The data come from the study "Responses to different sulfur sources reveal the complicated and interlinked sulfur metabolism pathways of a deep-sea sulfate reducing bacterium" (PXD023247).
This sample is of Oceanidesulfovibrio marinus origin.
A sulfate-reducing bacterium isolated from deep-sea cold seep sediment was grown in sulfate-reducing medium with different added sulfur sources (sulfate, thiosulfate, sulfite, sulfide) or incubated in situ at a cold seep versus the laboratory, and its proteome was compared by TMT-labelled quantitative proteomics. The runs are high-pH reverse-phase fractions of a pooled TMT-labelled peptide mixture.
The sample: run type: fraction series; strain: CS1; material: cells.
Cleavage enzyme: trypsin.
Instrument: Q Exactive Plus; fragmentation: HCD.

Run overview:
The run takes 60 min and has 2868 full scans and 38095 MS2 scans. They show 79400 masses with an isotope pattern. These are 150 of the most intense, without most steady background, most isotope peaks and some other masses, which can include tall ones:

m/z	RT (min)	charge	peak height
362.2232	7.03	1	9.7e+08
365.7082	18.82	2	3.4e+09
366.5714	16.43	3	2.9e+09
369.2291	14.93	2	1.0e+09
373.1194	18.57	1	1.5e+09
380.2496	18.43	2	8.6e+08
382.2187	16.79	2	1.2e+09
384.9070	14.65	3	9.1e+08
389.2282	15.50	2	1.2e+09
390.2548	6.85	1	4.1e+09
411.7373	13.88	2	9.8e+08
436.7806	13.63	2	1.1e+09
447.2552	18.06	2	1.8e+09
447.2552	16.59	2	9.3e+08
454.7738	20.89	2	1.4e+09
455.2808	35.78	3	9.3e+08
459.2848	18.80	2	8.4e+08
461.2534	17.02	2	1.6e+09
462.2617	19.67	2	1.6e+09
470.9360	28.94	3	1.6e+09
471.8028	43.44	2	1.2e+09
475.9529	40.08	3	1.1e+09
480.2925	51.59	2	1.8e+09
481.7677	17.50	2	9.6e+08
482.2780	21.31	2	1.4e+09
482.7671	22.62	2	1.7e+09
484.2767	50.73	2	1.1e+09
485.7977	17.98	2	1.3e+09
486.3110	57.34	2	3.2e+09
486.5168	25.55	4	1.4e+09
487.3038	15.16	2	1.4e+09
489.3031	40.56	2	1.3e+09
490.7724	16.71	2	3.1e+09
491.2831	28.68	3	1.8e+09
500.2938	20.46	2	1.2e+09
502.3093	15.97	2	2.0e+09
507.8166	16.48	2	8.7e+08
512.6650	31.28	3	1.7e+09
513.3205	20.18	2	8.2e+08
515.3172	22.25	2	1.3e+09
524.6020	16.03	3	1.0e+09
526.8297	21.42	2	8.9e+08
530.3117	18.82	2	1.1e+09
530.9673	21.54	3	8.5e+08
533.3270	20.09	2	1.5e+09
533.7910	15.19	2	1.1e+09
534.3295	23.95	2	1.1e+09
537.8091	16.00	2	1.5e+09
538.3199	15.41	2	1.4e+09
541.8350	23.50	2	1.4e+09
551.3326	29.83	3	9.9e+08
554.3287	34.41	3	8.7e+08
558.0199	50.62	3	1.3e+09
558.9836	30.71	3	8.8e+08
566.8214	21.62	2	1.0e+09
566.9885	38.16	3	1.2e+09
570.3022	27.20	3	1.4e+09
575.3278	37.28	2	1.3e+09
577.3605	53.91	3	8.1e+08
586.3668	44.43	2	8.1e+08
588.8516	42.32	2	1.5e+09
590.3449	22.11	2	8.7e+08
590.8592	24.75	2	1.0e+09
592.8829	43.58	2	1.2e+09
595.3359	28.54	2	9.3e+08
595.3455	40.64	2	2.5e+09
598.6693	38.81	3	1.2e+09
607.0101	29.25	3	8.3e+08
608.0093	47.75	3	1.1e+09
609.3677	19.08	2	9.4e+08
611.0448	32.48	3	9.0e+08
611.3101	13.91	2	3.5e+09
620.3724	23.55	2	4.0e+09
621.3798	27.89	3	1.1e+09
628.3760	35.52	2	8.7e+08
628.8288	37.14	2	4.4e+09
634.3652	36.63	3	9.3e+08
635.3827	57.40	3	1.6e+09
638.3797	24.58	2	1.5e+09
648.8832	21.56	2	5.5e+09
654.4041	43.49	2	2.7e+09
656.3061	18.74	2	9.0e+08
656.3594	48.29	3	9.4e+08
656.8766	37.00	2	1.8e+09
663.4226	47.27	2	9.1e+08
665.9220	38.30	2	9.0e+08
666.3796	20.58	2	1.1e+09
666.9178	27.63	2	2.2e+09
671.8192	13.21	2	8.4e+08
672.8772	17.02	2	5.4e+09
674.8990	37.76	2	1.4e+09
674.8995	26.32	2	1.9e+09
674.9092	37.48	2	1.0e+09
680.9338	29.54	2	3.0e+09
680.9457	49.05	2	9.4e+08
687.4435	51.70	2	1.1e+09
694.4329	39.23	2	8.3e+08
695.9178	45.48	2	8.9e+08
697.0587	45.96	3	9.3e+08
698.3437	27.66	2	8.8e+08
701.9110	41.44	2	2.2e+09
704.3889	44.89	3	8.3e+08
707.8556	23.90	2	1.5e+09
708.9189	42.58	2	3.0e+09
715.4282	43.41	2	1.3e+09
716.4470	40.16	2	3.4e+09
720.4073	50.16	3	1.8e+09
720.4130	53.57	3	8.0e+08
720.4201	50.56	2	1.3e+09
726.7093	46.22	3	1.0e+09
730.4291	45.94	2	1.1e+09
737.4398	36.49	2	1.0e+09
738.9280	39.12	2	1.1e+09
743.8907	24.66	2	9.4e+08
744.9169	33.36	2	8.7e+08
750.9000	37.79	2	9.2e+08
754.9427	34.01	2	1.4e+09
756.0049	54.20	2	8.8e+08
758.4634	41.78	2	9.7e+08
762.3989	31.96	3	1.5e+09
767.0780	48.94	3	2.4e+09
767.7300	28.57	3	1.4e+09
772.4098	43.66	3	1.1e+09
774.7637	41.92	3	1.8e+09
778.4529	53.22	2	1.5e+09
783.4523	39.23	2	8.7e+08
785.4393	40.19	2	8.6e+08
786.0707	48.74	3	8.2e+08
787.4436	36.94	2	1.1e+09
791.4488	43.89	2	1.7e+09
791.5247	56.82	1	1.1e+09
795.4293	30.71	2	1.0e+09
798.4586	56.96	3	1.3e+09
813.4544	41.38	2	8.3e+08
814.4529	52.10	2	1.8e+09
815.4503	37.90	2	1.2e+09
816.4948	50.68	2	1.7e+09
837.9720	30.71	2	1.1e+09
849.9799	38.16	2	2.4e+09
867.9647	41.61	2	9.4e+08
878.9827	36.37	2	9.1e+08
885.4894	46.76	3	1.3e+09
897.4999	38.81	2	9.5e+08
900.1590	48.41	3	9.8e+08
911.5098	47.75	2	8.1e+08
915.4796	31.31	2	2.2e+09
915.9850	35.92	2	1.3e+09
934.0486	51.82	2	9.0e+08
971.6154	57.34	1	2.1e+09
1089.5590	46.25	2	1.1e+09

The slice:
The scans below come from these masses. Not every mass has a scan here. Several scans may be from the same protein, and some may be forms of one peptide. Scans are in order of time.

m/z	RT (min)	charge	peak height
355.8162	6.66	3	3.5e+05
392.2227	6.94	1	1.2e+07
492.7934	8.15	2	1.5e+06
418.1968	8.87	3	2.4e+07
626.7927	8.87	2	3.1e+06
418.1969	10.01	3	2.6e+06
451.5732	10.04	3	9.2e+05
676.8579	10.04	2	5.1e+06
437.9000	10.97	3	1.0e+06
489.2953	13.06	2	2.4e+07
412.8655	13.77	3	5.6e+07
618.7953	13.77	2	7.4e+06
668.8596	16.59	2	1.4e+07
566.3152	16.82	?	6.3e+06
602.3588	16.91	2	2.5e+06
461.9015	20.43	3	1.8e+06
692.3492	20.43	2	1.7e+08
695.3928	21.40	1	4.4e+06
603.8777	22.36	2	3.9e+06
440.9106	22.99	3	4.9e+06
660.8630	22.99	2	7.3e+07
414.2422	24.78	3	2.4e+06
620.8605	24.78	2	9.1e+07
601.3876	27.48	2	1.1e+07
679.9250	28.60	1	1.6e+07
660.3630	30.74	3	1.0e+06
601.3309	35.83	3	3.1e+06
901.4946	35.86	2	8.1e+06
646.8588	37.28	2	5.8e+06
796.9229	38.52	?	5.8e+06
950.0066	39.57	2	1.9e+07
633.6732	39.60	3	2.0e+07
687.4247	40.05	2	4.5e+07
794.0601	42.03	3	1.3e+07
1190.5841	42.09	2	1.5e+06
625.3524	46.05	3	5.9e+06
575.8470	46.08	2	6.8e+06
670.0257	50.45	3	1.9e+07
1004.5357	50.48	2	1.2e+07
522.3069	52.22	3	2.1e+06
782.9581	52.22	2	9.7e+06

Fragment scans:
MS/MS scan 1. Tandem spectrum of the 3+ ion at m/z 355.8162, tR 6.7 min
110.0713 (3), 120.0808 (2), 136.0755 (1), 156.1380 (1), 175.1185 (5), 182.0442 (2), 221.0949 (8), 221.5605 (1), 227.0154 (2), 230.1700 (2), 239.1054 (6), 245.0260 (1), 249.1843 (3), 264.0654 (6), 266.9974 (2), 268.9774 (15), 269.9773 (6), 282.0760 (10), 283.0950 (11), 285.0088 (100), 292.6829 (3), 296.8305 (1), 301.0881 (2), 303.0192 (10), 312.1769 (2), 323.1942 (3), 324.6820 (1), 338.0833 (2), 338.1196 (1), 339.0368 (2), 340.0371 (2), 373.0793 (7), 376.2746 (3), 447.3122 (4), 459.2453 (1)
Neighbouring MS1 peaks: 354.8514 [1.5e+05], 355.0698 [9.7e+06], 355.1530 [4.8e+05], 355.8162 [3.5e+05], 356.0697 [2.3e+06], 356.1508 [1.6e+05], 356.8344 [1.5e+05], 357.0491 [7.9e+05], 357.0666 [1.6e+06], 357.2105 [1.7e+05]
Fragment assignments: imm. H = 110.0713, imm. F = 120.0808, y1 = 175.1185, b2-H2O = 301.0881, y2 = 312.1769, y3 = 459.2453
Peptide: (ac)-M(ox)EC(cam)QFHR
Match probability: 0.85

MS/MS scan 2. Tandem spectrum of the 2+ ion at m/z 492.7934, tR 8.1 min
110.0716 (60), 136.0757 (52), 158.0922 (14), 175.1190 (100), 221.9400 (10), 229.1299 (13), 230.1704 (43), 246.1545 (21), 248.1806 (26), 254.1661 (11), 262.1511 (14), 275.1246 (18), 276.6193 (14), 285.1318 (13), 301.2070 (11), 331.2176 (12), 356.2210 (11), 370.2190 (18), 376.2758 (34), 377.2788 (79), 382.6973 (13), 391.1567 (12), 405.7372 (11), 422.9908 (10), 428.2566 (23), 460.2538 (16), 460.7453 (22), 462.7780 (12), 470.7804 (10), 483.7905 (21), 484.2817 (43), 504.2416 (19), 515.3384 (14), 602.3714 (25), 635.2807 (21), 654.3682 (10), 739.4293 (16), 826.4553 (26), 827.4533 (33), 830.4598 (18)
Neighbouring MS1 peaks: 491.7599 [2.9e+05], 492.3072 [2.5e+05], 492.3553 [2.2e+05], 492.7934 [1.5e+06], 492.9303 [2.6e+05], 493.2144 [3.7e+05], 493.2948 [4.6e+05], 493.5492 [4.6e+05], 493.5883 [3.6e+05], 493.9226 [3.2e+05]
Fragment assignments: imm. H = 110.0716, y1-NH3 = 158.0922, y1 = 175.1190, y2-NH3 = 229.1299, intact tag = 230.1704, y2 = 246.1545, b1 = 331.2176, b5++ = 370.2190, b6++ = 405.7372, precursor-H2O++ = 483.7905, precursor-NH3++ = 484.2817, b3 = 515.3384, b4 = 602.3714, y6 = 654.3682, b5 = 739.4293
Peptide: (tmt)-TALSHAR
Match probability: 0.99

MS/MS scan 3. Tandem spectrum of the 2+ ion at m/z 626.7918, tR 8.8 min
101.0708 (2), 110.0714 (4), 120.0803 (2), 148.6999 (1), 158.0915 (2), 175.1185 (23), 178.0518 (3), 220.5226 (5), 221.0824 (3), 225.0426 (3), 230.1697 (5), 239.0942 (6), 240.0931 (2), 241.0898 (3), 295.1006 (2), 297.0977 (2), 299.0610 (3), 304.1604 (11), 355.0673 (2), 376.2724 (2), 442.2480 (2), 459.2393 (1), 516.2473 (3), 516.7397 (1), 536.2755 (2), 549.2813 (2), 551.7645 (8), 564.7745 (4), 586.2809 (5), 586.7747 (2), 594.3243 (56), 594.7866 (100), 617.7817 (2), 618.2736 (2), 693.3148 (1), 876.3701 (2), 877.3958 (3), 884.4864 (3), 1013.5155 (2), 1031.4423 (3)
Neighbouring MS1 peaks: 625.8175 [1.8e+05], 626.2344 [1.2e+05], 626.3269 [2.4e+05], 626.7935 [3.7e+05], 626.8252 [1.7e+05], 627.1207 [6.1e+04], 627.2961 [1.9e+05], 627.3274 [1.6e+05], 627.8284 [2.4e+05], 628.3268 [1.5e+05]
Fragment assignments: imm. Q = 101.0708, imm. H = 110.0714, imm. F = 120.0803, y1-NH3 = 158.0915, y1 = 175.1185, intact tag = 230.1697, b2-CH4SO = 442.2480, y3 = 459.2393, precursor-H2O++ = 617.7817, precursor-NH3++ = 618.2736, y6 = 876.3701
Peptide: (tmt)-M(ox)EC(cam)QFHR
Match probability: 0.90

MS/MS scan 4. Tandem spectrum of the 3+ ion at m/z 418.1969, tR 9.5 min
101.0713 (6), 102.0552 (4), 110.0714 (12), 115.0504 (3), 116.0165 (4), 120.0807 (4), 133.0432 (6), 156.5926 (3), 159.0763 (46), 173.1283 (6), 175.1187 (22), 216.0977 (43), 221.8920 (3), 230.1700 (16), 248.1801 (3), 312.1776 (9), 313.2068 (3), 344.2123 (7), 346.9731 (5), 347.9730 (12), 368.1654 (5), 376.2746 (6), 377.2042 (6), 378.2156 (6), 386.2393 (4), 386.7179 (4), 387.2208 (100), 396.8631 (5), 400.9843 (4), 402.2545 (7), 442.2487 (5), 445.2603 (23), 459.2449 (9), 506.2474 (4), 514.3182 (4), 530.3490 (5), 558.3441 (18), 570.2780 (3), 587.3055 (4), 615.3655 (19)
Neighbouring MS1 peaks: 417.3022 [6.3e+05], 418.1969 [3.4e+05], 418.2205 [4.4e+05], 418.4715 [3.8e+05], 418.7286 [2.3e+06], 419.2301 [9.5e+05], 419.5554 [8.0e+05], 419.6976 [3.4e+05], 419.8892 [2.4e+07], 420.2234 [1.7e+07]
Relative to scan 1, this peptide measures about 187.14 Da heavier. The peaks in common include that scan's y1, y2 and y3.
Fragment assignments: imm. Q = 101.0713, imm. E = 102.0552, imm. H = 110.0714, imm. F = 120.0807, imm. C(cam) = 133.0432, y2++ = 156.5926, y1 = 175.1187, intact tag = 230.1700, y2 = 312.1776, b1 = 377.2042, precursor-CH4SO+++ = 396.8631, b2-CH4SO = 442.2487, y3 = 459.2449, b2 = 506.2474, y4-NH3 = 570.2780, y4 = 587.3055
Peptide: (tmt)-M(ox)EC(cam)QFHR
Match probability: 0.99

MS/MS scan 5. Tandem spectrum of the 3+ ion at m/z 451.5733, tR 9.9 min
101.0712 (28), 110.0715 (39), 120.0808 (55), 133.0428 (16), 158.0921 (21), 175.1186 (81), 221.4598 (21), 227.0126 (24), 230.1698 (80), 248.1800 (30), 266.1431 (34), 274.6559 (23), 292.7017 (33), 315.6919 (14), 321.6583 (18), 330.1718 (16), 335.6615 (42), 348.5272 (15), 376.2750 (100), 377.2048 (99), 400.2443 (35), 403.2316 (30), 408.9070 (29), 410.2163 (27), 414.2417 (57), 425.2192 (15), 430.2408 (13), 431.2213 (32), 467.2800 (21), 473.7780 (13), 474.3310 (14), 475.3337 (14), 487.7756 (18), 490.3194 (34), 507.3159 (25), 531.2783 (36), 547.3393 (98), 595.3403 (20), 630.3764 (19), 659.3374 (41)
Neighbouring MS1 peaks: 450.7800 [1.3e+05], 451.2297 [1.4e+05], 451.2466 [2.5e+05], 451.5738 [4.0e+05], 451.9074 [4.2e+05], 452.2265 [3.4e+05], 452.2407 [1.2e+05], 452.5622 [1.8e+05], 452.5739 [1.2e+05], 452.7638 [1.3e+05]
Fragment assignments: imm. Q = 101.0712, intact tag = 230.1698, y1 = 376.2750, b1 = 377.2048, precursor-CH4SO+++ = 430.2408, b3-CH4SO = 467.2800, y2 = 490.3194, b3 = 531.2783, y3 = 547.3393, b4-CH4SO = 595.3403, y4-CH4SO = 630.3764, b4 = 659.3374
Peptide: (tmt)-M(ox)PGQM(ox)GNK(tmt)
Match probability: 0.99

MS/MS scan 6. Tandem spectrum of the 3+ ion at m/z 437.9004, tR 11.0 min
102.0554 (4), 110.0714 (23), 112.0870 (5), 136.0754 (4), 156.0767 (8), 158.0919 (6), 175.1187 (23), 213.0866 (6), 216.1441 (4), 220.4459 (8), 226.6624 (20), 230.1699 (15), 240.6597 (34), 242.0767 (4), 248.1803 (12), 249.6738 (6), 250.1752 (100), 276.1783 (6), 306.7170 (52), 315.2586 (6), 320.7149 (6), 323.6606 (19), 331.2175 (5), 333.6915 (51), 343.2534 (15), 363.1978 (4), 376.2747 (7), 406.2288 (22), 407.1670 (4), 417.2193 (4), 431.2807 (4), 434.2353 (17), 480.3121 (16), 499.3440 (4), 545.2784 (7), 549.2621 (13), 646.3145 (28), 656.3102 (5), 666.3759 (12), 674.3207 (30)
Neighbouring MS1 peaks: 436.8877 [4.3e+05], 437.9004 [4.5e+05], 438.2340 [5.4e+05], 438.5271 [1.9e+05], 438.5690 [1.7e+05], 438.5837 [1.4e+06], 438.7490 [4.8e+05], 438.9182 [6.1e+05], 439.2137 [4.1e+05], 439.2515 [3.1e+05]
Fragment assignments: imm. H = 110.0714, imm. R-NH3 = 112.0870, y1-NH3 = 158.0919, y1 = 175.1187, int. DP = 213.0866, intact tag = 230.1699, b2++ = 240.6597, b3++ = 276.1783, a1 = 315.2586, y6++ = 323.6606, b4++ = 333.6915, b1 = 343.2534, y3 = 363.1978, y4 = 434.2353, b2 = 480.3121, y5 = 549.2621, y6 = 646.3145, b4 = 666.3759
Peptide: (tmt)-IHADPDATSR
Match probability: 0.99

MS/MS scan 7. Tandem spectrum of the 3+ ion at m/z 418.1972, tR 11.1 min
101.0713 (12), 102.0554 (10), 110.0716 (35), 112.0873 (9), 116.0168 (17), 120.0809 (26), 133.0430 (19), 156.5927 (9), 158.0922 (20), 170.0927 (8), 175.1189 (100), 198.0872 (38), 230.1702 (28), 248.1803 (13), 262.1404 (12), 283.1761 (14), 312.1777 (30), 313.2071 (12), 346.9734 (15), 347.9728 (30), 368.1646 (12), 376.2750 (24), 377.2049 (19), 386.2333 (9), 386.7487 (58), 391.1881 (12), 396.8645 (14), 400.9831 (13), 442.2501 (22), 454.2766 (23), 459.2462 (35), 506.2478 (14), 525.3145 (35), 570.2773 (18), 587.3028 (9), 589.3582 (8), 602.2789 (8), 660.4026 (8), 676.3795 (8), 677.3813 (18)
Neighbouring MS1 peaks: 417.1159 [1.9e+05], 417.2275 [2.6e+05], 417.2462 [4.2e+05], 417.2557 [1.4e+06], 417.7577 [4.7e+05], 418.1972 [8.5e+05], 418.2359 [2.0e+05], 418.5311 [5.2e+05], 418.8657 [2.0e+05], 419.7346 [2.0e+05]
Same precursor as scan 4, but 2 min later. Recurring here: that scan's b1, b2, y1, y2, y2++, y3 and y4.
Fragment assignments: imm. Q = 101.0713, imm. E = 102.0554, imm. H = 110.0716, imm. R-NH3 = 112.0873, imm. F = 120.0809, imm. C(cam) = 133.0430, y2++ = 156.5927, y1-NH3 = 158.0922, y1 = 175.1189, intact tag = 230.1702, y2 = 312.1777, b1 = 377.2049, precursor-CH4SO+++ = 396.8645, b2-CH4SO = 442.2501, y3 = 459.2462, b2 = 506.2478, y4-NH3 = 570.2773, y4 = 587.3028, b3-CH4SO = 602.2789
Peptide: (tmt)-M(ox)EC(cam)QFHR
Match probability: 0.99

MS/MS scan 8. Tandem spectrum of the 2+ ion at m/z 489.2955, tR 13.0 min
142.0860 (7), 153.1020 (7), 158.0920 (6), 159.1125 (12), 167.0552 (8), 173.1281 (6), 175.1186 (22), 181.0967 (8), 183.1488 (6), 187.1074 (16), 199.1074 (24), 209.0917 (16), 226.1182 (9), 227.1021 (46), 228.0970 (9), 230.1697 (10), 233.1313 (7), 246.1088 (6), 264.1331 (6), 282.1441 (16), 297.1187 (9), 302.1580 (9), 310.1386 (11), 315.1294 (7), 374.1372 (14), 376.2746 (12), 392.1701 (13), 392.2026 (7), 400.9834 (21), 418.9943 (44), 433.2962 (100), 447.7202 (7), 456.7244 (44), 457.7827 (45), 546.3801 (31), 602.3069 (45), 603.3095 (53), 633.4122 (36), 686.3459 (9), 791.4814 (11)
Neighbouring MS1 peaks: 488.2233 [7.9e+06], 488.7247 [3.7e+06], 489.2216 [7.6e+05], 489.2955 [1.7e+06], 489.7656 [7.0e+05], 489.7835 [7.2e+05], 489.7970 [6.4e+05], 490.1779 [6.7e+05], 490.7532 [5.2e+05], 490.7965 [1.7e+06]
Fragment assignments: a2 = 159.1125, b2 = 187.1074, b3-H2O = 226.1182, int. SGT-H2O = 228.0970, intact tag = 230.1697, int. SGT = 246.1088, y1 = 376.2746, y2 = 433.2962, y3 = 546.3801, b7 = 602.3069, y4 = 633.4122, y6 = 791.4814
Peptide: VSGTSIGK(tmt)
Match probability: 0.99

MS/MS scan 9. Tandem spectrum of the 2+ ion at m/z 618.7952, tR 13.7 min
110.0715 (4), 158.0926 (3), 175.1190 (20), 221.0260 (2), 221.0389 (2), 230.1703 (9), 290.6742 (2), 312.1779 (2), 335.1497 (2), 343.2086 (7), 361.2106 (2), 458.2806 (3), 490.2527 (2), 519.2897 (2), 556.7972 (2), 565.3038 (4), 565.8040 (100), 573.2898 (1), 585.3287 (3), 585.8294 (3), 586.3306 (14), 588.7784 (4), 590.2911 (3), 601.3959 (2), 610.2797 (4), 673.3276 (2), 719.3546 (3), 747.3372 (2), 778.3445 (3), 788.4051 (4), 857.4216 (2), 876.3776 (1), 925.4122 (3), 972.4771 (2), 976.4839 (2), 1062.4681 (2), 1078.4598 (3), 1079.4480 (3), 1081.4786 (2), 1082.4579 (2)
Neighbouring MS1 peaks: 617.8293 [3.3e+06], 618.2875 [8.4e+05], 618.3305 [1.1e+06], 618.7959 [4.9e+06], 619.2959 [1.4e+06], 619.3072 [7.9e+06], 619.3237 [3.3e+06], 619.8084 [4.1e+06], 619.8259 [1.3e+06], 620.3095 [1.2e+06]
Relative to scan 4, the neutral mass is about 15.99 Da lighter. Recurring here: scan 4's y1 and y2. Moved by the same mass: that scan's b1 to 361.2106, b2 to 490.2527.
Fragment assignments: imm. H = 110.0715, y1-NH3 = 158.0926, y1 = 175.1190, intact tag = 230.1703, y2 = 312.1779, b1 = 361.2106, b2 = 490.2527, precursor-NH3++ = 610.2797, y5 = 747.3372, b4 = 778.3445, y6 = 876.3776, b5 = 925.4122, b6 = 1062.4681
Peptide: (tmt)-MEC(cam)QFHR
Match probability: 0.99

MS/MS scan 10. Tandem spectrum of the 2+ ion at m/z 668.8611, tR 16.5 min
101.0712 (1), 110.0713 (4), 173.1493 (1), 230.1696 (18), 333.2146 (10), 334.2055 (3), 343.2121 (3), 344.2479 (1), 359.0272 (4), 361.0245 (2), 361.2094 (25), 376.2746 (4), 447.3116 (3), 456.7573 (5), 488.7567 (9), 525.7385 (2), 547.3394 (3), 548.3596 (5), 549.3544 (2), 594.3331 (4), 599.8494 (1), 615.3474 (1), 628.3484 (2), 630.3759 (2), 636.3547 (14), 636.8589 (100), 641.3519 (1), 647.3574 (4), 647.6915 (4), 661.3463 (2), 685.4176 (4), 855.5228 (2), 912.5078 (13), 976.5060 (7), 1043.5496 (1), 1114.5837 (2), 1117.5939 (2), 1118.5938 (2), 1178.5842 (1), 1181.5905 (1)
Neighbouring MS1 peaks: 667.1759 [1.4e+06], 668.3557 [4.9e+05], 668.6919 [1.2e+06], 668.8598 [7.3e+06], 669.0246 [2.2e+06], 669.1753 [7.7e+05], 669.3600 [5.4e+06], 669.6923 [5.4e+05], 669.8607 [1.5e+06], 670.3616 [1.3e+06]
Compared with scan 5, the neutral mass is about 15.99 Da lighter. The peaks in common include scan 5's y1 and y3. Shifted by that mass: scan 5's b1 to 361.2094.
Fragment assignments: imm. Q = 101.0712, intact tag = 230.1696, a1 = 333.2146, b1 = 361.2094, y1 = 376.2746, y7-CH4SO++ = 456.7573, y7++ = 488.7567, y3 = 547.3394, y4-CH4SO = 630.3759, precursor-CH4SO++ = 636.8589, y7-CH4SO = 912.5078, y7 = 976.5060
Peptide: (tmt)-MPGQM(ox)GNK(tmt)
Match probability: 0.90

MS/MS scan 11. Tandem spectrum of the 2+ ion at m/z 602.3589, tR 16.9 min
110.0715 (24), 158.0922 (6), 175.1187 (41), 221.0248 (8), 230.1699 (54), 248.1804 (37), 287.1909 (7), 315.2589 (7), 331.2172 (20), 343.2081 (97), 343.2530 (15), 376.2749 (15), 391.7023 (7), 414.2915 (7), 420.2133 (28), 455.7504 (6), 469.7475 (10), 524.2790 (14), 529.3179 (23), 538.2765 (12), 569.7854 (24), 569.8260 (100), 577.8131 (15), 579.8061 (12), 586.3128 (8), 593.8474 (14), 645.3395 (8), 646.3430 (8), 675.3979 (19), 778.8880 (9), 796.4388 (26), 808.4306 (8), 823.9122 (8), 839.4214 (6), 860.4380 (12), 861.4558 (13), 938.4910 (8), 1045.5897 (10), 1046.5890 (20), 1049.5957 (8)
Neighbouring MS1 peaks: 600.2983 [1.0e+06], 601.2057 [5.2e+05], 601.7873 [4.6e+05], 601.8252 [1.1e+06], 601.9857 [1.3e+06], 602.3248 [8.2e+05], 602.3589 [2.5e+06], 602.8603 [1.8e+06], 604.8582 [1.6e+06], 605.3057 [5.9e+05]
Fragment assignments: intact tag = 230.1699, a1 = 315.2589, b1 = 343.2530, y1 = 376.2749, b2 = 414.2915, b3 = 529.3179, precursor-NH3++ = 593.8474, y4 = 675.3979, y6 = 861.4558
Peptide: (tmt)-LADNNAK(tmt)
Match probability: 0.90

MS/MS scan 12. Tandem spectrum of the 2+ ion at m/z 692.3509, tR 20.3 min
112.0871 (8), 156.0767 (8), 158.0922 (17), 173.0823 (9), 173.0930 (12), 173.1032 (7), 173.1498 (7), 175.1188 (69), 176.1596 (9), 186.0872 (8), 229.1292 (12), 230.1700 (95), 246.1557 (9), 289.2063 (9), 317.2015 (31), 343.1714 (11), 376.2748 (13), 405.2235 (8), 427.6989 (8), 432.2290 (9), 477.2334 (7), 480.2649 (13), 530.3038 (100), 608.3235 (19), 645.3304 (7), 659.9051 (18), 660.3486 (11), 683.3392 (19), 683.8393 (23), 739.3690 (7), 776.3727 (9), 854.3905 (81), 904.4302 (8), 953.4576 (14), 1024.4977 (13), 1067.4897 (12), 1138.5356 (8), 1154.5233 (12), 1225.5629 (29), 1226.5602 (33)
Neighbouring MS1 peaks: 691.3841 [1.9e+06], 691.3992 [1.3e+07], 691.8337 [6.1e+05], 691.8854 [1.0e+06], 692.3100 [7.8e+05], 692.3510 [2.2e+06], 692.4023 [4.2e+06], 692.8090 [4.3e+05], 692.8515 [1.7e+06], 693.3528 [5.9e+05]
Fragment assignments: imm. R-NH3 = 112.0871, y1-NH3 = 158.0922, y1 = 175.1188, int. AN = 186.0872, y2-NH3 = 229.1292, intact tag = 230.1700, y2 = 246.1557, a1 = 289.2063, b1 = 317.2015, y3-NH3 = 343.1714, b2 = 480.2649, y5 = 530.3038, b3 = 608.3235, y6 = 645.3304, precursor-H2O++ = 683.3392, precursor-NH3++ = 683.8393, b4 = 739.3690, y7 = 776.3727, b5 = 854.3905, y8 = 904.4302, b6 = 953.4576, b7 = 1024.4977, y9 = 1067.4897, b8 = 1138.5356
Peptide: (tmt)-SYQMDVANAR
Match probability: 0.99

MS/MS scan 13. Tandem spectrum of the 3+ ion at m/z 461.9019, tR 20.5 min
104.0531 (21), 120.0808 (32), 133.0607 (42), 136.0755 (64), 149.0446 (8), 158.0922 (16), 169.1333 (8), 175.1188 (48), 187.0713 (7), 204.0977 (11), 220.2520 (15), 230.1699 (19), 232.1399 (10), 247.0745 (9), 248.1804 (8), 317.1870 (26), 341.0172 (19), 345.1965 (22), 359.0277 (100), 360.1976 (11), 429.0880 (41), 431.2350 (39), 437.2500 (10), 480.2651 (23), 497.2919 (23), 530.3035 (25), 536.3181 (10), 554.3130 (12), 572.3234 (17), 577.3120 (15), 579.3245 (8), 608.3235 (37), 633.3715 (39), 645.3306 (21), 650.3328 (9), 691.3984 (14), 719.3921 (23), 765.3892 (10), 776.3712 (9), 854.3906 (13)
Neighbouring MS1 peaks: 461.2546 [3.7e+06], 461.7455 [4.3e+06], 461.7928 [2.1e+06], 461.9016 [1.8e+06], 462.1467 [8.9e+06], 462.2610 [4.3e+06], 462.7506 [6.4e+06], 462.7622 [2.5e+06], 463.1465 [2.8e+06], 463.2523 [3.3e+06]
The same neutral mass as scan 12, at another charge and at about the same time. Recurring here: scan 12's b2, b3, b5, y1, y5, y6 and y7.
Fragment assignments: imm. M = 104.0531, imm. Y = 136.0755, y1-NH3 = 158.0922, y1 = 175.1188, intact tag = 230.1699, y3 = 360.1976, y4 = 431.2350, b2 = 480.2651, y5 = 530.3035, b3 = 608.3235, y6 = 645.3306, y7 = 776.3712, b5 = 854.3906
Peptide: (tmt)-SYQMDVANAR
Match probability: 0.99

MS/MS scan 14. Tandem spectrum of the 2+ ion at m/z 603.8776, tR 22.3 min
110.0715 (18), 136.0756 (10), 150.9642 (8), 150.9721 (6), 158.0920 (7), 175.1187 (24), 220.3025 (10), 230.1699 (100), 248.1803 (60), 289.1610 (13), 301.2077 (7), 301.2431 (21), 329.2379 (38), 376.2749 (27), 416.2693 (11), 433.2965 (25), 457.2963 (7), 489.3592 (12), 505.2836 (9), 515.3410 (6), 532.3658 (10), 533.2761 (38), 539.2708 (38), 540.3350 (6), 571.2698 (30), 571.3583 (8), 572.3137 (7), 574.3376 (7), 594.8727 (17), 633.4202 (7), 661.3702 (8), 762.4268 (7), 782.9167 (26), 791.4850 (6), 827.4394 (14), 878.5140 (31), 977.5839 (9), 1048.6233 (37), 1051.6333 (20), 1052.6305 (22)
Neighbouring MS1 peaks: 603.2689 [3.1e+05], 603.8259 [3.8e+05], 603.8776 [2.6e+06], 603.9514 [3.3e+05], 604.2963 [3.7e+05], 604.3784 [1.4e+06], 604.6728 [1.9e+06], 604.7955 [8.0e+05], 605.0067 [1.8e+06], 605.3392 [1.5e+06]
Relative to scan 8, the neutral mass is about 229.16 Da heavier. The peaks in common include scan 8's y1, y2 and y6. Shifted by that mass: scan 8's b2 to 416.2693.
Fragment assignments: intact tag = 230.1699, a1 = 301.2431, b1 = 329.2379, y1 = 376.2749, b2 = 416.2693, y2 = 433.2965, b4 = 574.3376, precursor-H2O++ = 594.8727, b5 = 661.3702, y6 = 791.4850, y7 = 878.5140
Peptide: (tmt)-VSGTSIGK(tmt)
Match probability: 0.99

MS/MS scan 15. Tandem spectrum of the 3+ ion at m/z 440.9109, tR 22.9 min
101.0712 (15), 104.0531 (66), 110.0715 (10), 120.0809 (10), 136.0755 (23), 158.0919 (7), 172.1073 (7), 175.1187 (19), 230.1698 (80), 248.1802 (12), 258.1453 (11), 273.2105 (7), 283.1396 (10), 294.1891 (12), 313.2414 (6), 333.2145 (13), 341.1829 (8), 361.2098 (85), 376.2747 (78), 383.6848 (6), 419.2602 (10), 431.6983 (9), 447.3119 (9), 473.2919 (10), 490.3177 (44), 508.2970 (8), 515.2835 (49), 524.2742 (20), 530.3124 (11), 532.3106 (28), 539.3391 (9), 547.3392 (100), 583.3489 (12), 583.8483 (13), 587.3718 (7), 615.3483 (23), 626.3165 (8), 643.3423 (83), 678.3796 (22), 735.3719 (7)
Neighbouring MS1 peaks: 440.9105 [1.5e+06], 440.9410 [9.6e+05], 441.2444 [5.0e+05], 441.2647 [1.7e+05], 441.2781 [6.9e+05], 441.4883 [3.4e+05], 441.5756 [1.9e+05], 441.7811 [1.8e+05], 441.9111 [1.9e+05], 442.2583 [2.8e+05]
Relative to scan 10, the neutral mass is about 16.00 Da lighter. The peaks in common include scan 10's b1, y1 and y3.
Fragment assignments: imm. Q = 101.0712, imm. M = 104.0531, intact tag = 230.1698, int. PGQ = 283.1396, a1 = 333.2145, b1 = 361.2098, y1 = 376.2747, y2-NH3 = 473.2919, y2 = 490.3177, b3 = 515.2835, y3-NH3 = 530.3124, y3 = 547.3392, a4 = 615.3483, b4-NH3 = 626.3165, b4 = 643.3423, y4 = 678.3796
Peptide: (tmt)-MPGQMGNK(tmt)
Match probability: 0.99

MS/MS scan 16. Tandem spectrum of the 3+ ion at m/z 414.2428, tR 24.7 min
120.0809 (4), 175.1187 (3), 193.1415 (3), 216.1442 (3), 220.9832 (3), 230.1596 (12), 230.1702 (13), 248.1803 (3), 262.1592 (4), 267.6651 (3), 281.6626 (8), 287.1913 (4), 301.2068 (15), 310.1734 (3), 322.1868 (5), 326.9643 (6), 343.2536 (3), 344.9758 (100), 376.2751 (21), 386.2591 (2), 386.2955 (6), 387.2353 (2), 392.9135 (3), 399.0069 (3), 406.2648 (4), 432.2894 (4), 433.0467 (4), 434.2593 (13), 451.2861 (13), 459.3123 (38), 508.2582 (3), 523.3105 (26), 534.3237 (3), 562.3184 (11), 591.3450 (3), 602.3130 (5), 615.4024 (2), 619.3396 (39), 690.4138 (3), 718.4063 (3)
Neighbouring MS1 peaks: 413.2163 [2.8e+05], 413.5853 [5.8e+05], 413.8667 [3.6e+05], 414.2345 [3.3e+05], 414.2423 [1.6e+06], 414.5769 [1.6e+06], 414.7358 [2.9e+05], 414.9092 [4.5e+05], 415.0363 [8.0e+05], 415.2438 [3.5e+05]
Fragment assignments: imm. F = 120.0809, y2-CH4SO++ = 230.1596, intact tag = 230.1702, y2++ = 262.1592, b1 = 287.1913, y1 = 376.2751, a2 = 406.2648, b2 = 434.2593, y2-CH4SO = 459.3123, y2 = 523.3105, a3 = 534.3237, b3 = 562.3184, a4 = 591.3450, b4-NH3 = 602.3130, y4-CH4SO = 615.4024, b4 = 619.3396, a5 = 690.4138, b5 = 718.4063
Peptide: (tmt)-GFQGVM(ox)K(tmt)
Match probability: 0.99

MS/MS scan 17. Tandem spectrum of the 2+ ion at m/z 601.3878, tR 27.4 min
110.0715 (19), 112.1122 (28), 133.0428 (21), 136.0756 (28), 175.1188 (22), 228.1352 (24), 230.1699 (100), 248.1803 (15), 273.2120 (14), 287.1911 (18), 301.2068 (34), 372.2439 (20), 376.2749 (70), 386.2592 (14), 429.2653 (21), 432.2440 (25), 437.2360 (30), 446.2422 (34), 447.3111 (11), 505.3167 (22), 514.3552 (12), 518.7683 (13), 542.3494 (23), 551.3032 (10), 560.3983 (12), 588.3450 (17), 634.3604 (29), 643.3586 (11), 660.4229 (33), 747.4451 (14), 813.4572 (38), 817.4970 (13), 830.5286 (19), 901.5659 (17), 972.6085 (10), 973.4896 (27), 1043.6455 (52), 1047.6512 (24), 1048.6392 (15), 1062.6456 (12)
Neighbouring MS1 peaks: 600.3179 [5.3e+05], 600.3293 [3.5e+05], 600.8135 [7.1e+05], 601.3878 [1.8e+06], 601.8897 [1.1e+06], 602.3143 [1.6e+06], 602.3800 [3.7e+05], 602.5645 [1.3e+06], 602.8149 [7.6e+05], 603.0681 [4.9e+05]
Fragment assignments: int. GIG = 228.1352, intact tag = 230.1699, a1 = 273.2120, b1 = 301.2068, b2 = 372.2439, y1 = 376.2749, b3 = 429.2653, a4 = 514.3552, b4 = 542.3494, y5 = 660.4229, y7 = 830.5286, y8 = 901.5659
Peptide: (tmt)-AAGIGGGLK(tmt)
Match probability: 0.99

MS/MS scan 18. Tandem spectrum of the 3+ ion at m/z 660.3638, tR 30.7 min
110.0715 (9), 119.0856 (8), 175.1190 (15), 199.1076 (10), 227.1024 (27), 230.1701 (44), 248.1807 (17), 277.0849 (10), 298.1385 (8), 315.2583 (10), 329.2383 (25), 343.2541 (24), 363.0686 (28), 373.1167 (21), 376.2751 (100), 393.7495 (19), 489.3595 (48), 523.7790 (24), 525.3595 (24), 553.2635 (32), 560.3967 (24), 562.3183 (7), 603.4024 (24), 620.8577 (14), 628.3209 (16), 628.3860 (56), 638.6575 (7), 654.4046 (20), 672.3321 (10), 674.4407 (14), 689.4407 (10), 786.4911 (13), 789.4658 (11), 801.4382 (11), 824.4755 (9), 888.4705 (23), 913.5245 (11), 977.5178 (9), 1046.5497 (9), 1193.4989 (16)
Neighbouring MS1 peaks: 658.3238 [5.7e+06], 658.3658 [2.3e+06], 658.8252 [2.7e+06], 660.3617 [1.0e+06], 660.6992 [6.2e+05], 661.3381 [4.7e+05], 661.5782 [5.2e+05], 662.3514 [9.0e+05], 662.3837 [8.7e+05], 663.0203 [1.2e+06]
Fragment assignments: no ion series assigned
Peptide: unknown

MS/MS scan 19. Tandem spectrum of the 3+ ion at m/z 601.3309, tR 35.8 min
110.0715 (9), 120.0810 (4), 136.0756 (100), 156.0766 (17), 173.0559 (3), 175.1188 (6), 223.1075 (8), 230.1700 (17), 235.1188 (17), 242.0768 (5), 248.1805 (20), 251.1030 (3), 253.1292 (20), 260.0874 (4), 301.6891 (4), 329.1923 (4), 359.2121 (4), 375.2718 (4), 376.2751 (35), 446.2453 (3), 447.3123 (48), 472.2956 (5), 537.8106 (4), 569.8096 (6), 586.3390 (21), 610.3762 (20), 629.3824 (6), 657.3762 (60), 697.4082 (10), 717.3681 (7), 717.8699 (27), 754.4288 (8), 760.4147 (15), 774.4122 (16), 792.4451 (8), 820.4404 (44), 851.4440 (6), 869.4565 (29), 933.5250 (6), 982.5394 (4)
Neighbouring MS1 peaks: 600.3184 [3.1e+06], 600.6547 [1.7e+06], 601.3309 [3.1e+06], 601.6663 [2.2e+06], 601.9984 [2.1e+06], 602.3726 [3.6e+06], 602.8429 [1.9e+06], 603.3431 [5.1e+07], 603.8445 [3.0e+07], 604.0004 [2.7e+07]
Fragment assignments: imm. Y = 136.0756, int. SY-CO = 223.1075, intact tag = 230.1700, int. SY = 251.1030, b1 = 359.2121, y1 = 376.2751, y2 = 447.3123, b2 = 472.2956, b3 = 586.3390, y3 = 610.3762, a4 = 629.3824, b4 = 657.3762, y4 = 697.4082, y5 = 754.4288, a5 = 792.4451, b5 = 820.4404, y6-NH3 = 851.4440, b6 = 933.5250
Peptide: (tmt)-ELNAYINGSYAK(tmt) via the M+1 peak
Match probability: 0.90

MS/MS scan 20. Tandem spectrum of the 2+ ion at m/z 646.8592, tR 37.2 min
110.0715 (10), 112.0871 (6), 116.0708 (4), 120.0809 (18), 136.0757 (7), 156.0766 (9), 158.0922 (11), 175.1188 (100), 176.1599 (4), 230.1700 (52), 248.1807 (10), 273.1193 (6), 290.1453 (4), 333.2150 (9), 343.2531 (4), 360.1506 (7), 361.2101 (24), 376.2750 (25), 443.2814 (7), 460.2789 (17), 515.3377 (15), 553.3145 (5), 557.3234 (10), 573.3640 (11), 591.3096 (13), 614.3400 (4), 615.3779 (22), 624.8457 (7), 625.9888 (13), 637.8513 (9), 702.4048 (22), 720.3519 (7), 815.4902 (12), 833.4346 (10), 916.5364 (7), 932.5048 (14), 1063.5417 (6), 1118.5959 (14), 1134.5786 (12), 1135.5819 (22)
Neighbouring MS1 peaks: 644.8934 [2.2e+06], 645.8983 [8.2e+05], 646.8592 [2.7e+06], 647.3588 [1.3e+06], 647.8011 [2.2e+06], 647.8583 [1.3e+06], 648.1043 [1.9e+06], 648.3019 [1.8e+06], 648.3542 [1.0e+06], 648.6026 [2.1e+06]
Fragment assignments: imm. R-NH3 = 112.0871, y1-NH3 = 158.0922, y1 = 175.1188, intact tag = 230.1700, y2-NH3 = 273.1193, y2 = 290.1453, a1 = 333.2150, y3-NH3 = 360.1506, b1 = 361.2101, b2 = 460.2789, b3 = 573.3640, y5 = 591.3096, precursor-H2O++ = 637.8513, b4 = 702.4048, y6 = 720.3519, b5 = 815.4902, y7 = 833.4346, b6 = 916.5364, y8 = 932.5048, b8 = 1118.5959
Peptide: (tmt)-MVIELTSDR
Match probability: 0.99

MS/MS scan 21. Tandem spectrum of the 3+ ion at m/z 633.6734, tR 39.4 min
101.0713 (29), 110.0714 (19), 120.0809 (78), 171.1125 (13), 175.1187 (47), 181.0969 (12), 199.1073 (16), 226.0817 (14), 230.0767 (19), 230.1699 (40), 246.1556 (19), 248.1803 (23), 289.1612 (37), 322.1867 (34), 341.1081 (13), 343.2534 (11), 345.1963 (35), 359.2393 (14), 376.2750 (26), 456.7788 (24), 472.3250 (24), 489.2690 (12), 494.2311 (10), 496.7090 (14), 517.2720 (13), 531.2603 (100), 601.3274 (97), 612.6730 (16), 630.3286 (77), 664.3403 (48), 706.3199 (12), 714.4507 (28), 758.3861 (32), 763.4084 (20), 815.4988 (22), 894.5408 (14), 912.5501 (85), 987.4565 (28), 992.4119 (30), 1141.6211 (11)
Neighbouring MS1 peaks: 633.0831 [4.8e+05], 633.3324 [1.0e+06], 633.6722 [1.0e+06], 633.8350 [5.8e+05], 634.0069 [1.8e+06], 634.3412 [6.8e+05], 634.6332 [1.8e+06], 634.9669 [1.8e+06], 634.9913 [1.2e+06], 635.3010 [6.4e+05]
Fragment assignments: imm. Q = 101.0713, int. PT-CO = 171.1125, y1 = 175.1187, int. PT-H2O = 181.0969, int. PT = 199.1073, int. ND = 230.0767, intact tag = 230.1699, y2 = 246.1556, b1 = 345.1963, y3 = 359.2393, y8++ = 456.7788, y4 = 472.3250, b3 = 531.2603, b4 = 630.3286, y6 = 714.4507, b5 = 758.3861, y7 = 815.4988, y8-H2O = 894.5408, y8 = 912.5501, b7 = 987.4565, y10 = 1141.6211
Peptide: (tmt)-N(deam)GEVQNDPTLELIAR
Match probability: 0.99

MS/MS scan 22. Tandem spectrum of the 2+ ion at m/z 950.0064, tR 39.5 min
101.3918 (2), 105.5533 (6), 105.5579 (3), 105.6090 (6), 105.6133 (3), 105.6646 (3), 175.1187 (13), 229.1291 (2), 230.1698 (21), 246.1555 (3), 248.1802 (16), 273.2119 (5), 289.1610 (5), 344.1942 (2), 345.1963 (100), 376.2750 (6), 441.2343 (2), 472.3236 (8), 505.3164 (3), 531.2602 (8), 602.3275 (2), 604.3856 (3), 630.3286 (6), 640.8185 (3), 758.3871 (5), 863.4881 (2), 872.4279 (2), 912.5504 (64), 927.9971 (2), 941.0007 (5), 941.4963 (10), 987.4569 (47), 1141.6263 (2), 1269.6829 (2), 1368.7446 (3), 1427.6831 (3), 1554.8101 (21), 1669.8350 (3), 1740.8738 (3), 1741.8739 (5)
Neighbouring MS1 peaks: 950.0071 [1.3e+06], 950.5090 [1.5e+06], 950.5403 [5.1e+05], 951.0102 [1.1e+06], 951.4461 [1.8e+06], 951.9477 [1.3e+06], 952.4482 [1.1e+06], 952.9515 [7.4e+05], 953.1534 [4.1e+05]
Same neutral mass as scan 21, at another charge and at about the same time. The peaks in common include that scan's b4, b5, b7, y1, y2, y4, y8 and y10.
Fragment assignments: y1 = 175.1187, y2-NH3 = 229.1291, intact tag = 230.1698, y2 = 246.1555, b1 = 345.1963, int. PTLE = 441.2343, y4 = 472.3236, b3 = 531.2602, b4 = 630.3286, b5 = 758.3871, b6 = 872.4279, y8 = 912.5504, precursor-H2O++ = 941.0007, precursor-NH3++ = 941.4963, b7 = 987.4569, y10 = 1141.6263, y11 = 1269.6829, y12 = 1368.7446, b11 = 1427.6831, y14 = 1554.8101
Peptide: (tmt)-N(deam)GEVQNDPTLELIAR
Match probability: 0.99

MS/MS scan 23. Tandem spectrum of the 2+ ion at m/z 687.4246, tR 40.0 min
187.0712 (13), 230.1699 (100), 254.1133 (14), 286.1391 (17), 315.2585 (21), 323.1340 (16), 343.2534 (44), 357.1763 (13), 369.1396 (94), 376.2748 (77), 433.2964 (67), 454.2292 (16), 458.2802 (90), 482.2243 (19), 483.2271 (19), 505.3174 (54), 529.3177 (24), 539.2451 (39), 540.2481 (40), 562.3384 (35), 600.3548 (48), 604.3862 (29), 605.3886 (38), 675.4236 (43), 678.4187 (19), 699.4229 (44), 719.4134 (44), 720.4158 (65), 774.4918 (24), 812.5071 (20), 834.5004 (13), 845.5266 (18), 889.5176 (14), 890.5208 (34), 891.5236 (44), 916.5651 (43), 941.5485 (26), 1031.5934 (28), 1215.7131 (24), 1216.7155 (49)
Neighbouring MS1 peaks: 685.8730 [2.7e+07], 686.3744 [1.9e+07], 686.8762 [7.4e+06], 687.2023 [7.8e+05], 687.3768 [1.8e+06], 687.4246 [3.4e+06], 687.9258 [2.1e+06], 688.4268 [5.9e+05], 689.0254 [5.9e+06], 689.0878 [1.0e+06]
Fragment assignments: int. DA = 187.0712, intact tag = 230.1699, a1 = 315.2585, b1 = 343.2534, int. DAAV = 357.1763, y1 = 376.2748, y2 = 433.2964, b2 = 458.2802, b3 = 529.3177, y3 = 562.3384, b4 = 600.3548, y4 = 675.4236, precursor-H2O++ = 678.4187, b5 = 699.4229, y5 = 774.4918, b6 = 812.5071, y6 = 845.5266, y7 = 916.5651, b7 = 941.5485, y8 = 1031.5934
Peptide: (tmt)-LDAAVLEGK(tmt)
Match probability: 0.99

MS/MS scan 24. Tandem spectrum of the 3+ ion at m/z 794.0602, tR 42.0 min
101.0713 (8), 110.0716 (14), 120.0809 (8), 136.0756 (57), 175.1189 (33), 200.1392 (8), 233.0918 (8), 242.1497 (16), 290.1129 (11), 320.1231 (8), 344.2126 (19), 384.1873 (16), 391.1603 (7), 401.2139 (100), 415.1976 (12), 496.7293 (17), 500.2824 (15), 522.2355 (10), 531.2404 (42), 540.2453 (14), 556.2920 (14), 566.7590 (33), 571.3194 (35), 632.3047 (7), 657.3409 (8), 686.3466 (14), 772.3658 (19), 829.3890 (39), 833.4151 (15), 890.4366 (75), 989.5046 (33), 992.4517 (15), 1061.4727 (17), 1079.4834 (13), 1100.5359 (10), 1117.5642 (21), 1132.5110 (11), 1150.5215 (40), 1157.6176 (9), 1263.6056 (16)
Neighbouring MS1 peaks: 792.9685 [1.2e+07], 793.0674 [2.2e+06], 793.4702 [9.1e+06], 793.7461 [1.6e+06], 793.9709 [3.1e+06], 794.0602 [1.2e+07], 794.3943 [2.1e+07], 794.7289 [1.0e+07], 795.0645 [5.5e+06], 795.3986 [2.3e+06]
Fragment assignments: imm. Q = 101.0713, imm. F = 120.0809, imm. Y = 136.0756, y1 = 175.1189, int. IQ = 242.1497, int. GFD = 320.1231, b1 = 344.2126, y3-NH3 = 384.1873, int. GFDA = 391.1603, y3 = 401.2139, y4 = 500.2824, b3 = 556.2920, y5 = 571.3194, b4 = 657.3409, y6 = 686.3466, b5 = 772.3658, b6 = 829.3890, y7 = 833.4151, y8 = 890.4366, y9 = 989.5046, b7 = 992.4517, b8-H2O = 1061.4727, b8 = 1079.4834, y10-NH3 = 1100.5359, y10 = 1117.5642, b9-H2O = 1132.5110, b9 = 1150.5215, b10 = 1263.6056
Peptide: (tmt)-NPDTDGYSAIQVGFDAVPER
Match probability: 0.99

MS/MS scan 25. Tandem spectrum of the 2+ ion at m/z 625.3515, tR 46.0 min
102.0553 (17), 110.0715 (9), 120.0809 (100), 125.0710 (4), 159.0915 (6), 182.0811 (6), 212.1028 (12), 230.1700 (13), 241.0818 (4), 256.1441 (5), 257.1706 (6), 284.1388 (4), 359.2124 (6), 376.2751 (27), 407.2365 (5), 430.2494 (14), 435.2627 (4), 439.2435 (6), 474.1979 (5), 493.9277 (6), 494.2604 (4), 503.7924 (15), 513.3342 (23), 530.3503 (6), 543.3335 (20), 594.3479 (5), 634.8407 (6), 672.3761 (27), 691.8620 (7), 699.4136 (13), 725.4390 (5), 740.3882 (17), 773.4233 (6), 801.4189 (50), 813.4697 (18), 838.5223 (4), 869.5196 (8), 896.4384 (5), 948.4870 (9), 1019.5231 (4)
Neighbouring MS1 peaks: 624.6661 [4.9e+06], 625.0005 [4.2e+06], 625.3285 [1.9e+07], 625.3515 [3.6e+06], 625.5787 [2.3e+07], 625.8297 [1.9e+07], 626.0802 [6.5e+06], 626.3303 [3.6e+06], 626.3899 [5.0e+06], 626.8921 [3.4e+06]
Fragment assignments: no ion series assigned
Peptide: no peptide assigned
A peptide near this m/z would explain some peaks: (tmt)-EALEEFAPNFDHGLWHK(tmt)/4 at m/z 625.33, with y1 = 376.2751, b2 = 430.2494, y2 = 513.3342, b3 = 543.3335, b4 = 672.3761, y3 = 699.4136, b5 = 801.4189, y5 = 869.5196, b6 = 948.4870, b7 = 1019.5231

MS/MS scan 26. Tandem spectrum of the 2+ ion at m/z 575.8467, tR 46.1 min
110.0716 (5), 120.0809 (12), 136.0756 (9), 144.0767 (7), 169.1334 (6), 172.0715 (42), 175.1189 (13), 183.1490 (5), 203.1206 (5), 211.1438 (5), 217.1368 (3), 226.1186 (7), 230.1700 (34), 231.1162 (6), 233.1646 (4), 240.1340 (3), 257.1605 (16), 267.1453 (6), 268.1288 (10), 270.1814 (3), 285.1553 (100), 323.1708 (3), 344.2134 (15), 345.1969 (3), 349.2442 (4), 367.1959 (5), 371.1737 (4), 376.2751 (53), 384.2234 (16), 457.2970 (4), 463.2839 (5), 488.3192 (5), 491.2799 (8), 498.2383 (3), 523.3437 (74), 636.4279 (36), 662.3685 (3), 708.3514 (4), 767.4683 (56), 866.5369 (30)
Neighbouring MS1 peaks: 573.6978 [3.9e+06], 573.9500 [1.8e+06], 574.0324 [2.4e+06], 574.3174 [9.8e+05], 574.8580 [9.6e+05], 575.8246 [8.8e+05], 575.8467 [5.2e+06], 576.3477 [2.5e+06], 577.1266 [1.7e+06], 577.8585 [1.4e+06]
Fragment assignments: imm. F = 120.0809, a2 = 144.0767, b2 = 172.0715, int. VM-CO = 203.1206, intact tag = 230.1700, int. VM = 231.1162, a3 = 257.1605, b3-H2O = 267.1453, b3-NH3 = 268.1288, int. GLV = 270.1814, b3 = 285.1553, b4-NH3 = 367.1959, y1 = 376.2751, b4 = 384.2234, b5-NH3 = 498.2383, y2 = 523.3437, y3 = 636.4279, y4 = 767.4683, y5 = 866.5369
Peptide: NGLVMIFK(tmt)
Match probability: 0.99

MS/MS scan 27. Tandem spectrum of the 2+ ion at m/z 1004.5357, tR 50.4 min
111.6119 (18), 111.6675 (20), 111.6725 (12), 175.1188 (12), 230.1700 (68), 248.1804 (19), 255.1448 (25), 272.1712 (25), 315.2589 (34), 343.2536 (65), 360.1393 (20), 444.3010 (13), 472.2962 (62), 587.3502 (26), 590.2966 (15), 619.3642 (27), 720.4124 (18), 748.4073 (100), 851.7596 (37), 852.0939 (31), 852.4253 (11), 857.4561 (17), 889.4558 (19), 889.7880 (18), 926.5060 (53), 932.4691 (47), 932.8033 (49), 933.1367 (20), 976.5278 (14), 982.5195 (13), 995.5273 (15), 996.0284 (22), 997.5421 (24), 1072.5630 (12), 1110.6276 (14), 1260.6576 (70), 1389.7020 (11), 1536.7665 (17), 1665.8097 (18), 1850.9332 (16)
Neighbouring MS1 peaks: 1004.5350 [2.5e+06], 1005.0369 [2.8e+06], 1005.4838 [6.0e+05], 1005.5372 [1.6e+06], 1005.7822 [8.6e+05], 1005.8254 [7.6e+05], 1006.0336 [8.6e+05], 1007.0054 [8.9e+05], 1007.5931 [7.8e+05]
Fragment assignments: y1 = 175.1188, intact tag = 230.1700, y2-NH3 = 255.1448, y2 = 272.1712, a1 = 315.2589, b1 = 343.2536, a2 = 444.3010, b2 = 472.2962, y5 = 587.3502, b3 = 619.3642, a4 = 720.4124, b4 = 748.4073, precursor-H2O++ = 995.5273, precursor-H2O++ isotope = 996.0284, y11 = 1260.6576, y12 = 1389.7020, y13 = 1536.7665, y14 = 1665.8097
Peptide: (tmt)-IEFEPGNYLETTLPR
Match probability: 0.99

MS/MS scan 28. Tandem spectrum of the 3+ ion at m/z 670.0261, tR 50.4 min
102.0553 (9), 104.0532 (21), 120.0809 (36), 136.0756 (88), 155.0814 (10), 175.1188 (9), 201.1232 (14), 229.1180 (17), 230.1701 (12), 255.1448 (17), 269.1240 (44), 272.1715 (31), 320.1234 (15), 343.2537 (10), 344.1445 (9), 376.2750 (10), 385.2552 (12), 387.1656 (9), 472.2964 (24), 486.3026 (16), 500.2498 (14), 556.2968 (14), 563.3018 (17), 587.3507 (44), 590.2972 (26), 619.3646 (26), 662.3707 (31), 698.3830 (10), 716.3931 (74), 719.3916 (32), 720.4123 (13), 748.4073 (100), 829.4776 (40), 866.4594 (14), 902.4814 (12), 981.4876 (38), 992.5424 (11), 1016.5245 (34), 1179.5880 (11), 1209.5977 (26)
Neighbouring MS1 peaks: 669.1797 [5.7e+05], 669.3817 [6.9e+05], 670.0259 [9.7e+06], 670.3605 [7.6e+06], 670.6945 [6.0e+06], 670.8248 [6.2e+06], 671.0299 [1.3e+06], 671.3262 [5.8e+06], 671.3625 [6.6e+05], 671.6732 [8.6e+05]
Same neutral mass as scan 27, in a different charge state and at about the same time. Recurring here: scan 27's b1, b2, b3, b4, y1, y2 and y5.
Fragment assignments: imm. E = 102.0553, imm. F = 120.0809, imm. Y = 136.0756, int. PG = 155.0814, y1 = 175.1188, intact tag = 230.1701, y2-NH3 = 255.1448, int. PGN = 269.1240, y2 = 272.1715, b1 = 343.2537, y3 = 385.2552, b2 = 472.2964, y4 = 486.3026, y5 = 587.3507, b3 = 619.3646, y6-H2O = 698.3830, y6 = 716.3931, a4 = 720.4123, b4 = 748.4073, y7 = 829.4776, b6 = 902.4814, y8 = 992.5424, b7 = 1016.5245, b8 = 1179.5880
Peptide: (tmt)-IEFEPGNYLETTLPR
Match probability: 0.99

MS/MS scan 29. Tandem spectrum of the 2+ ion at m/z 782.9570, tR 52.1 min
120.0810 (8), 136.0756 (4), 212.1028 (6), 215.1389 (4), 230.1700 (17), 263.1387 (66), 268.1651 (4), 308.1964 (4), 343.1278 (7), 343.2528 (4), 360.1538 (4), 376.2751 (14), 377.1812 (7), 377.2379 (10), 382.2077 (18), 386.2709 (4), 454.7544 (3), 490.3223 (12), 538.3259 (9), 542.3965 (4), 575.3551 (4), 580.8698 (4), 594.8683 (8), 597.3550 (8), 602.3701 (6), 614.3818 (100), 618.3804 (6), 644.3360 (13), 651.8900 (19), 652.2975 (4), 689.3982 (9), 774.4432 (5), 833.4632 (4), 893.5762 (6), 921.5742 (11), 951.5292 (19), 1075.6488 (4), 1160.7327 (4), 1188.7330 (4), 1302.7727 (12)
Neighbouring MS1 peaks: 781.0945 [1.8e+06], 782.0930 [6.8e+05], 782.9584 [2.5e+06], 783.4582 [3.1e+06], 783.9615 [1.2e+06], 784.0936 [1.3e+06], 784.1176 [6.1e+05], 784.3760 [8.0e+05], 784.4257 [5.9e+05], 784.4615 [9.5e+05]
Fragment assignments: imm. F = 120.0810, int. NP = 212.1028, intact tag = 230.1700, y2 = 263.1387, int. LPG = 268.1651, int. PPL = 308.1964, y3-NH3 = 360.1538, y3 = 377.1812, int. PGLN = 382.2077, b1 = 386.2709, b8++ = 538.3259, int. PPLPGL = 575.3551, b9++ = 594.8683, b3-NH3 = 597.3550, b3 = 614.3818, y6 = 644.3360, b10++ = 651.8900, precursor-NH3++ = 774.4432, a6 = 893.5762, b6 = 921.5742, y9 = 951.5292, b8 = 1075.6488, a9 = 1160.7327, b9 = 1188.7330, b10 = 1302.7727
Peptide: (tmt)-RLDPPLPGLNPF
Match probability: 0.99

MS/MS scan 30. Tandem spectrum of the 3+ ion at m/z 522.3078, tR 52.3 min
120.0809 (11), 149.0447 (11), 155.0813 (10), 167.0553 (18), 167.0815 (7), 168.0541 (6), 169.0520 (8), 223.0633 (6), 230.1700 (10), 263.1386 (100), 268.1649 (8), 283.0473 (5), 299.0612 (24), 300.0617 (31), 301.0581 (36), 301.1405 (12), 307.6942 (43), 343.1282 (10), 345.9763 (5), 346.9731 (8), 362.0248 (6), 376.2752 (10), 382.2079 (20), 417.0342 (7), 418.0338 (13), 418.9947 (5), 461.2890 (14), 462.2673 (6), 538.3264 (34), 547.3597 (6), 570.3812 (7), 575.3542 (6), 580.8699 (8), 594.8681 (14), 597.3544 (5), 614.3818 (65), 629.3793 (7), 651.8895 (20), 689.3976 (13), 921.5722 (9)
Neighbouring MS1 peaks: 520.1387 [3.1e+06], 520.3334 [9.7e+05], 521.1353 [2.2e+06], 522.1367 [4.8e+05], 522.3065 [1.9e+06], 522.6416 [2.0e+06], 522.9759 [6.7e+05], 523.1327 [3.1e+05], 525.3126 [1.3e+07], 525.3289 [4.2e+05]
The same neutral mass as scan 29, at another charge and at about the same time. Recurring here: that scan's b3, b6, b8++, b9++, b10++ and y2.
Fragment assignments: imm. F = 120.0809, int. PG = 155.0813, intact tag = 230.1700, y2 = 263.1386, int. LPG = 268.1649, b3++ = 307.6942, int. PGLN = 382.2079, b6++ = 461.2890, int. PPLPG = 462.2673, b8++ = 538.3264, int. PPLPGL = 575.3542, b9++ = 594.8681, b3-NH3 = 597.3544, b3 = 614.3818, b10++ = 651.8895, b6 = 921.5722
Peptide: (tmt)-RLDPPLPGLNPF
Match probability: 0.75

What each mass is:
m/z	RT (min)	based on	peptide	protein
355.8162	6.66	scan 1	(ac)-M(ox)EC(cam)QFHR	hemB
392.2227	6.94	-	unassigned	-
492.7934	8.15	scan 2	(tmt)-TALSHAR	hemB
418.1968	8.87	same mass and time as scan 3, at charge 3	(tmt)-M(ox)EC(cam)QFHR	hemB
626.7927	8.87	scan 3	(tmt)-M(ox)EC(cam)QFHR	hemB
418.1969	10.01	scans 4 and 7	(tmt)-M(ox)EC(cam)QFHR	hemB
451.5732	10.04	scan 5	(tmt)-M(ox)PGQM(ox)GNK(tmt)	rplC
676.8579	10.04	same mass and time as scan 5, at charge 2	(tmt)-M(ox)PGQM(ox)GNK(tmt)	rplC
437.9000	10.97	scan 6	(tmt)-IHADPDATSR	SAM-dependent methyltransferase (A0A6P1ZI15)
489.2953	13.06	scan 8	VSGTSIGK(tmt)	rplC
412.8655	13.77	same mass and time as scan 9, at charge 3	(tmt)-MEC(cam)QFHR	hemB
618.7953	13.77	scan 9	(tmt)-MEC(cam)QFHR	hemB
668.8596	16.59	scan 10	(tmt)-MPGQM(ox)GNK(tmt)	rplC
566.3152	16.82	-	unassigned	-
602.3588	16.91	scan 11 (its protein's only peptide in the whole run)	(tmt)-LADNNAK(tmt)	Uncharacterized protein (A0ABX6NF17) (rests on one peptide)
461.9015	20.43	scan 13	(tmt)-SYQMDVANAR	hemB
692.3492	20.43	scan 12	(tmt)-SYQMDVANAR	hemB
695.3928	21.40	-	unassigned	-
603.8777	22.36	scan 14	(tmt)-VSGTSIGK(tmt)	rplC
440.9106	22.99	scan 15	(tmt)-MPGQMGNK(tmt)	rplC
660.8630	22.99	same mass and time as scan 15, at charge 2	(tmt)-MPGQMGNK(tmt)	rplC
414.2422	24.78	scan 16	(tmt)-GFQGVM(ox)K(tmt)	rplC
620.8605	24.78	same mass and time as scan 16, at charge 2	(tmt)-GFQGVM(ox)K(tmt)	rplC
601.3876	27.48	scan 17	(tmt)-AAGIGGGLK(tmt)	Exonuclease (A0ABX6NLB7)
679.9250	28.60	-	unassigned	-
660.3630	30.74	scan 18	unassigned	-
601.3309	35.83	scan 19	(tmt)-ELNAYINGSYAK(tmt) via the M+1 peak	Uncharacterized protein (A0ABX6NEL9)
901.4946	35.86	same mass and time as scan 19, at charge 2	(tmt)-ELNAYINGSYAK(tmt) via the M+1 peak	Uncharacterized protein (A0ABX6NEL9)
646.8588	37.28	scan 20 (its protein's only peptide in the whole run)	(tmt)-MVIELTSDR	murG (rests on one peptide)
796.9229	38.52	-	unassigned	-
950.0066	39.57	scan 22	(tmt)-N(deam)GEVQNDPTLELIAR	hemB
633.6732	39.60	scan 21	(tmt)-N(deam)GEVQNDPTLELIAR	hemB
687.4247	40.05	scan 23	(tmt)-LDAAVLEGK(tmt)	SAM-dependent methyltransferase (A0A6P1ZI15)
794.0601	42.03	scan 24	(tmt)-NPDTDGYSAIQVGFDAVPER	rplC
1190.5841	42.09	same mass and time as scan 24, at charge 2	(tmt)-NPDTDGYSAIQVGFDAVPER	rplC
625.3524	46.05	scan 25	unassigned	-
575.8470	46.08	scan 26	NGLVMIFK(tmt)	rplC
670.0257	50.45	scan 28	(tmt)-IEFEPGNYLETTLPR	SAM-dependent methyltransferase (A0A6P1ZI15)
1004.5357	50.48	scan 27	(tmt)-IEFEPGNYLETTLPR	SAM-dependent methyltransferase (A0A6P1ZI15)
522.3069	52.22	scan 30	(tmt)-RLDPPLPGLNPF (uncertain)	Exonuclease (A0ABX6NLB7), if the peptide is right
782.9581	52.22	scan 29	(tmt)-RLDPPLPGLNPF	Exonuclease (A0ABX6NLB7)

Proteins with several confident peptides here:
- Scans 1, 2, 3, 4, 7, 9, 12, 13, 21 and 22: 4 peptides of Delta-aminolevulinic acid dehydratase (hemB, A0A6P1ZKU2). These scans cover residues 1-7, 137-158 and 221-230 of its 329 residues.
- Scans 5, 8, 10, 14, 15, 16, 24 and 26: 5 peptides of Large ribosomal subunit protein uL3 (rplC, A0A6P1ZDV1). These scans cover residues 40-59, 110-124, 162-169 and 199-206 of its 208 residues.
- Scans 6, 23, 27 and 28: 3 peptides of SAM-dependent methyltransferase (DQK91_11540, A0A6P1ZI15). These scans cover residues 48-57, 110-118 and 209-223 of its 330 residues.
- Scans 17 and 29: 2 peptides of Exonuclease (E8L03_16520, A0ABX6NLB7). These scans cover residues 174-182 and 254-265 of its 281 residues. Scan 30 may belong here too.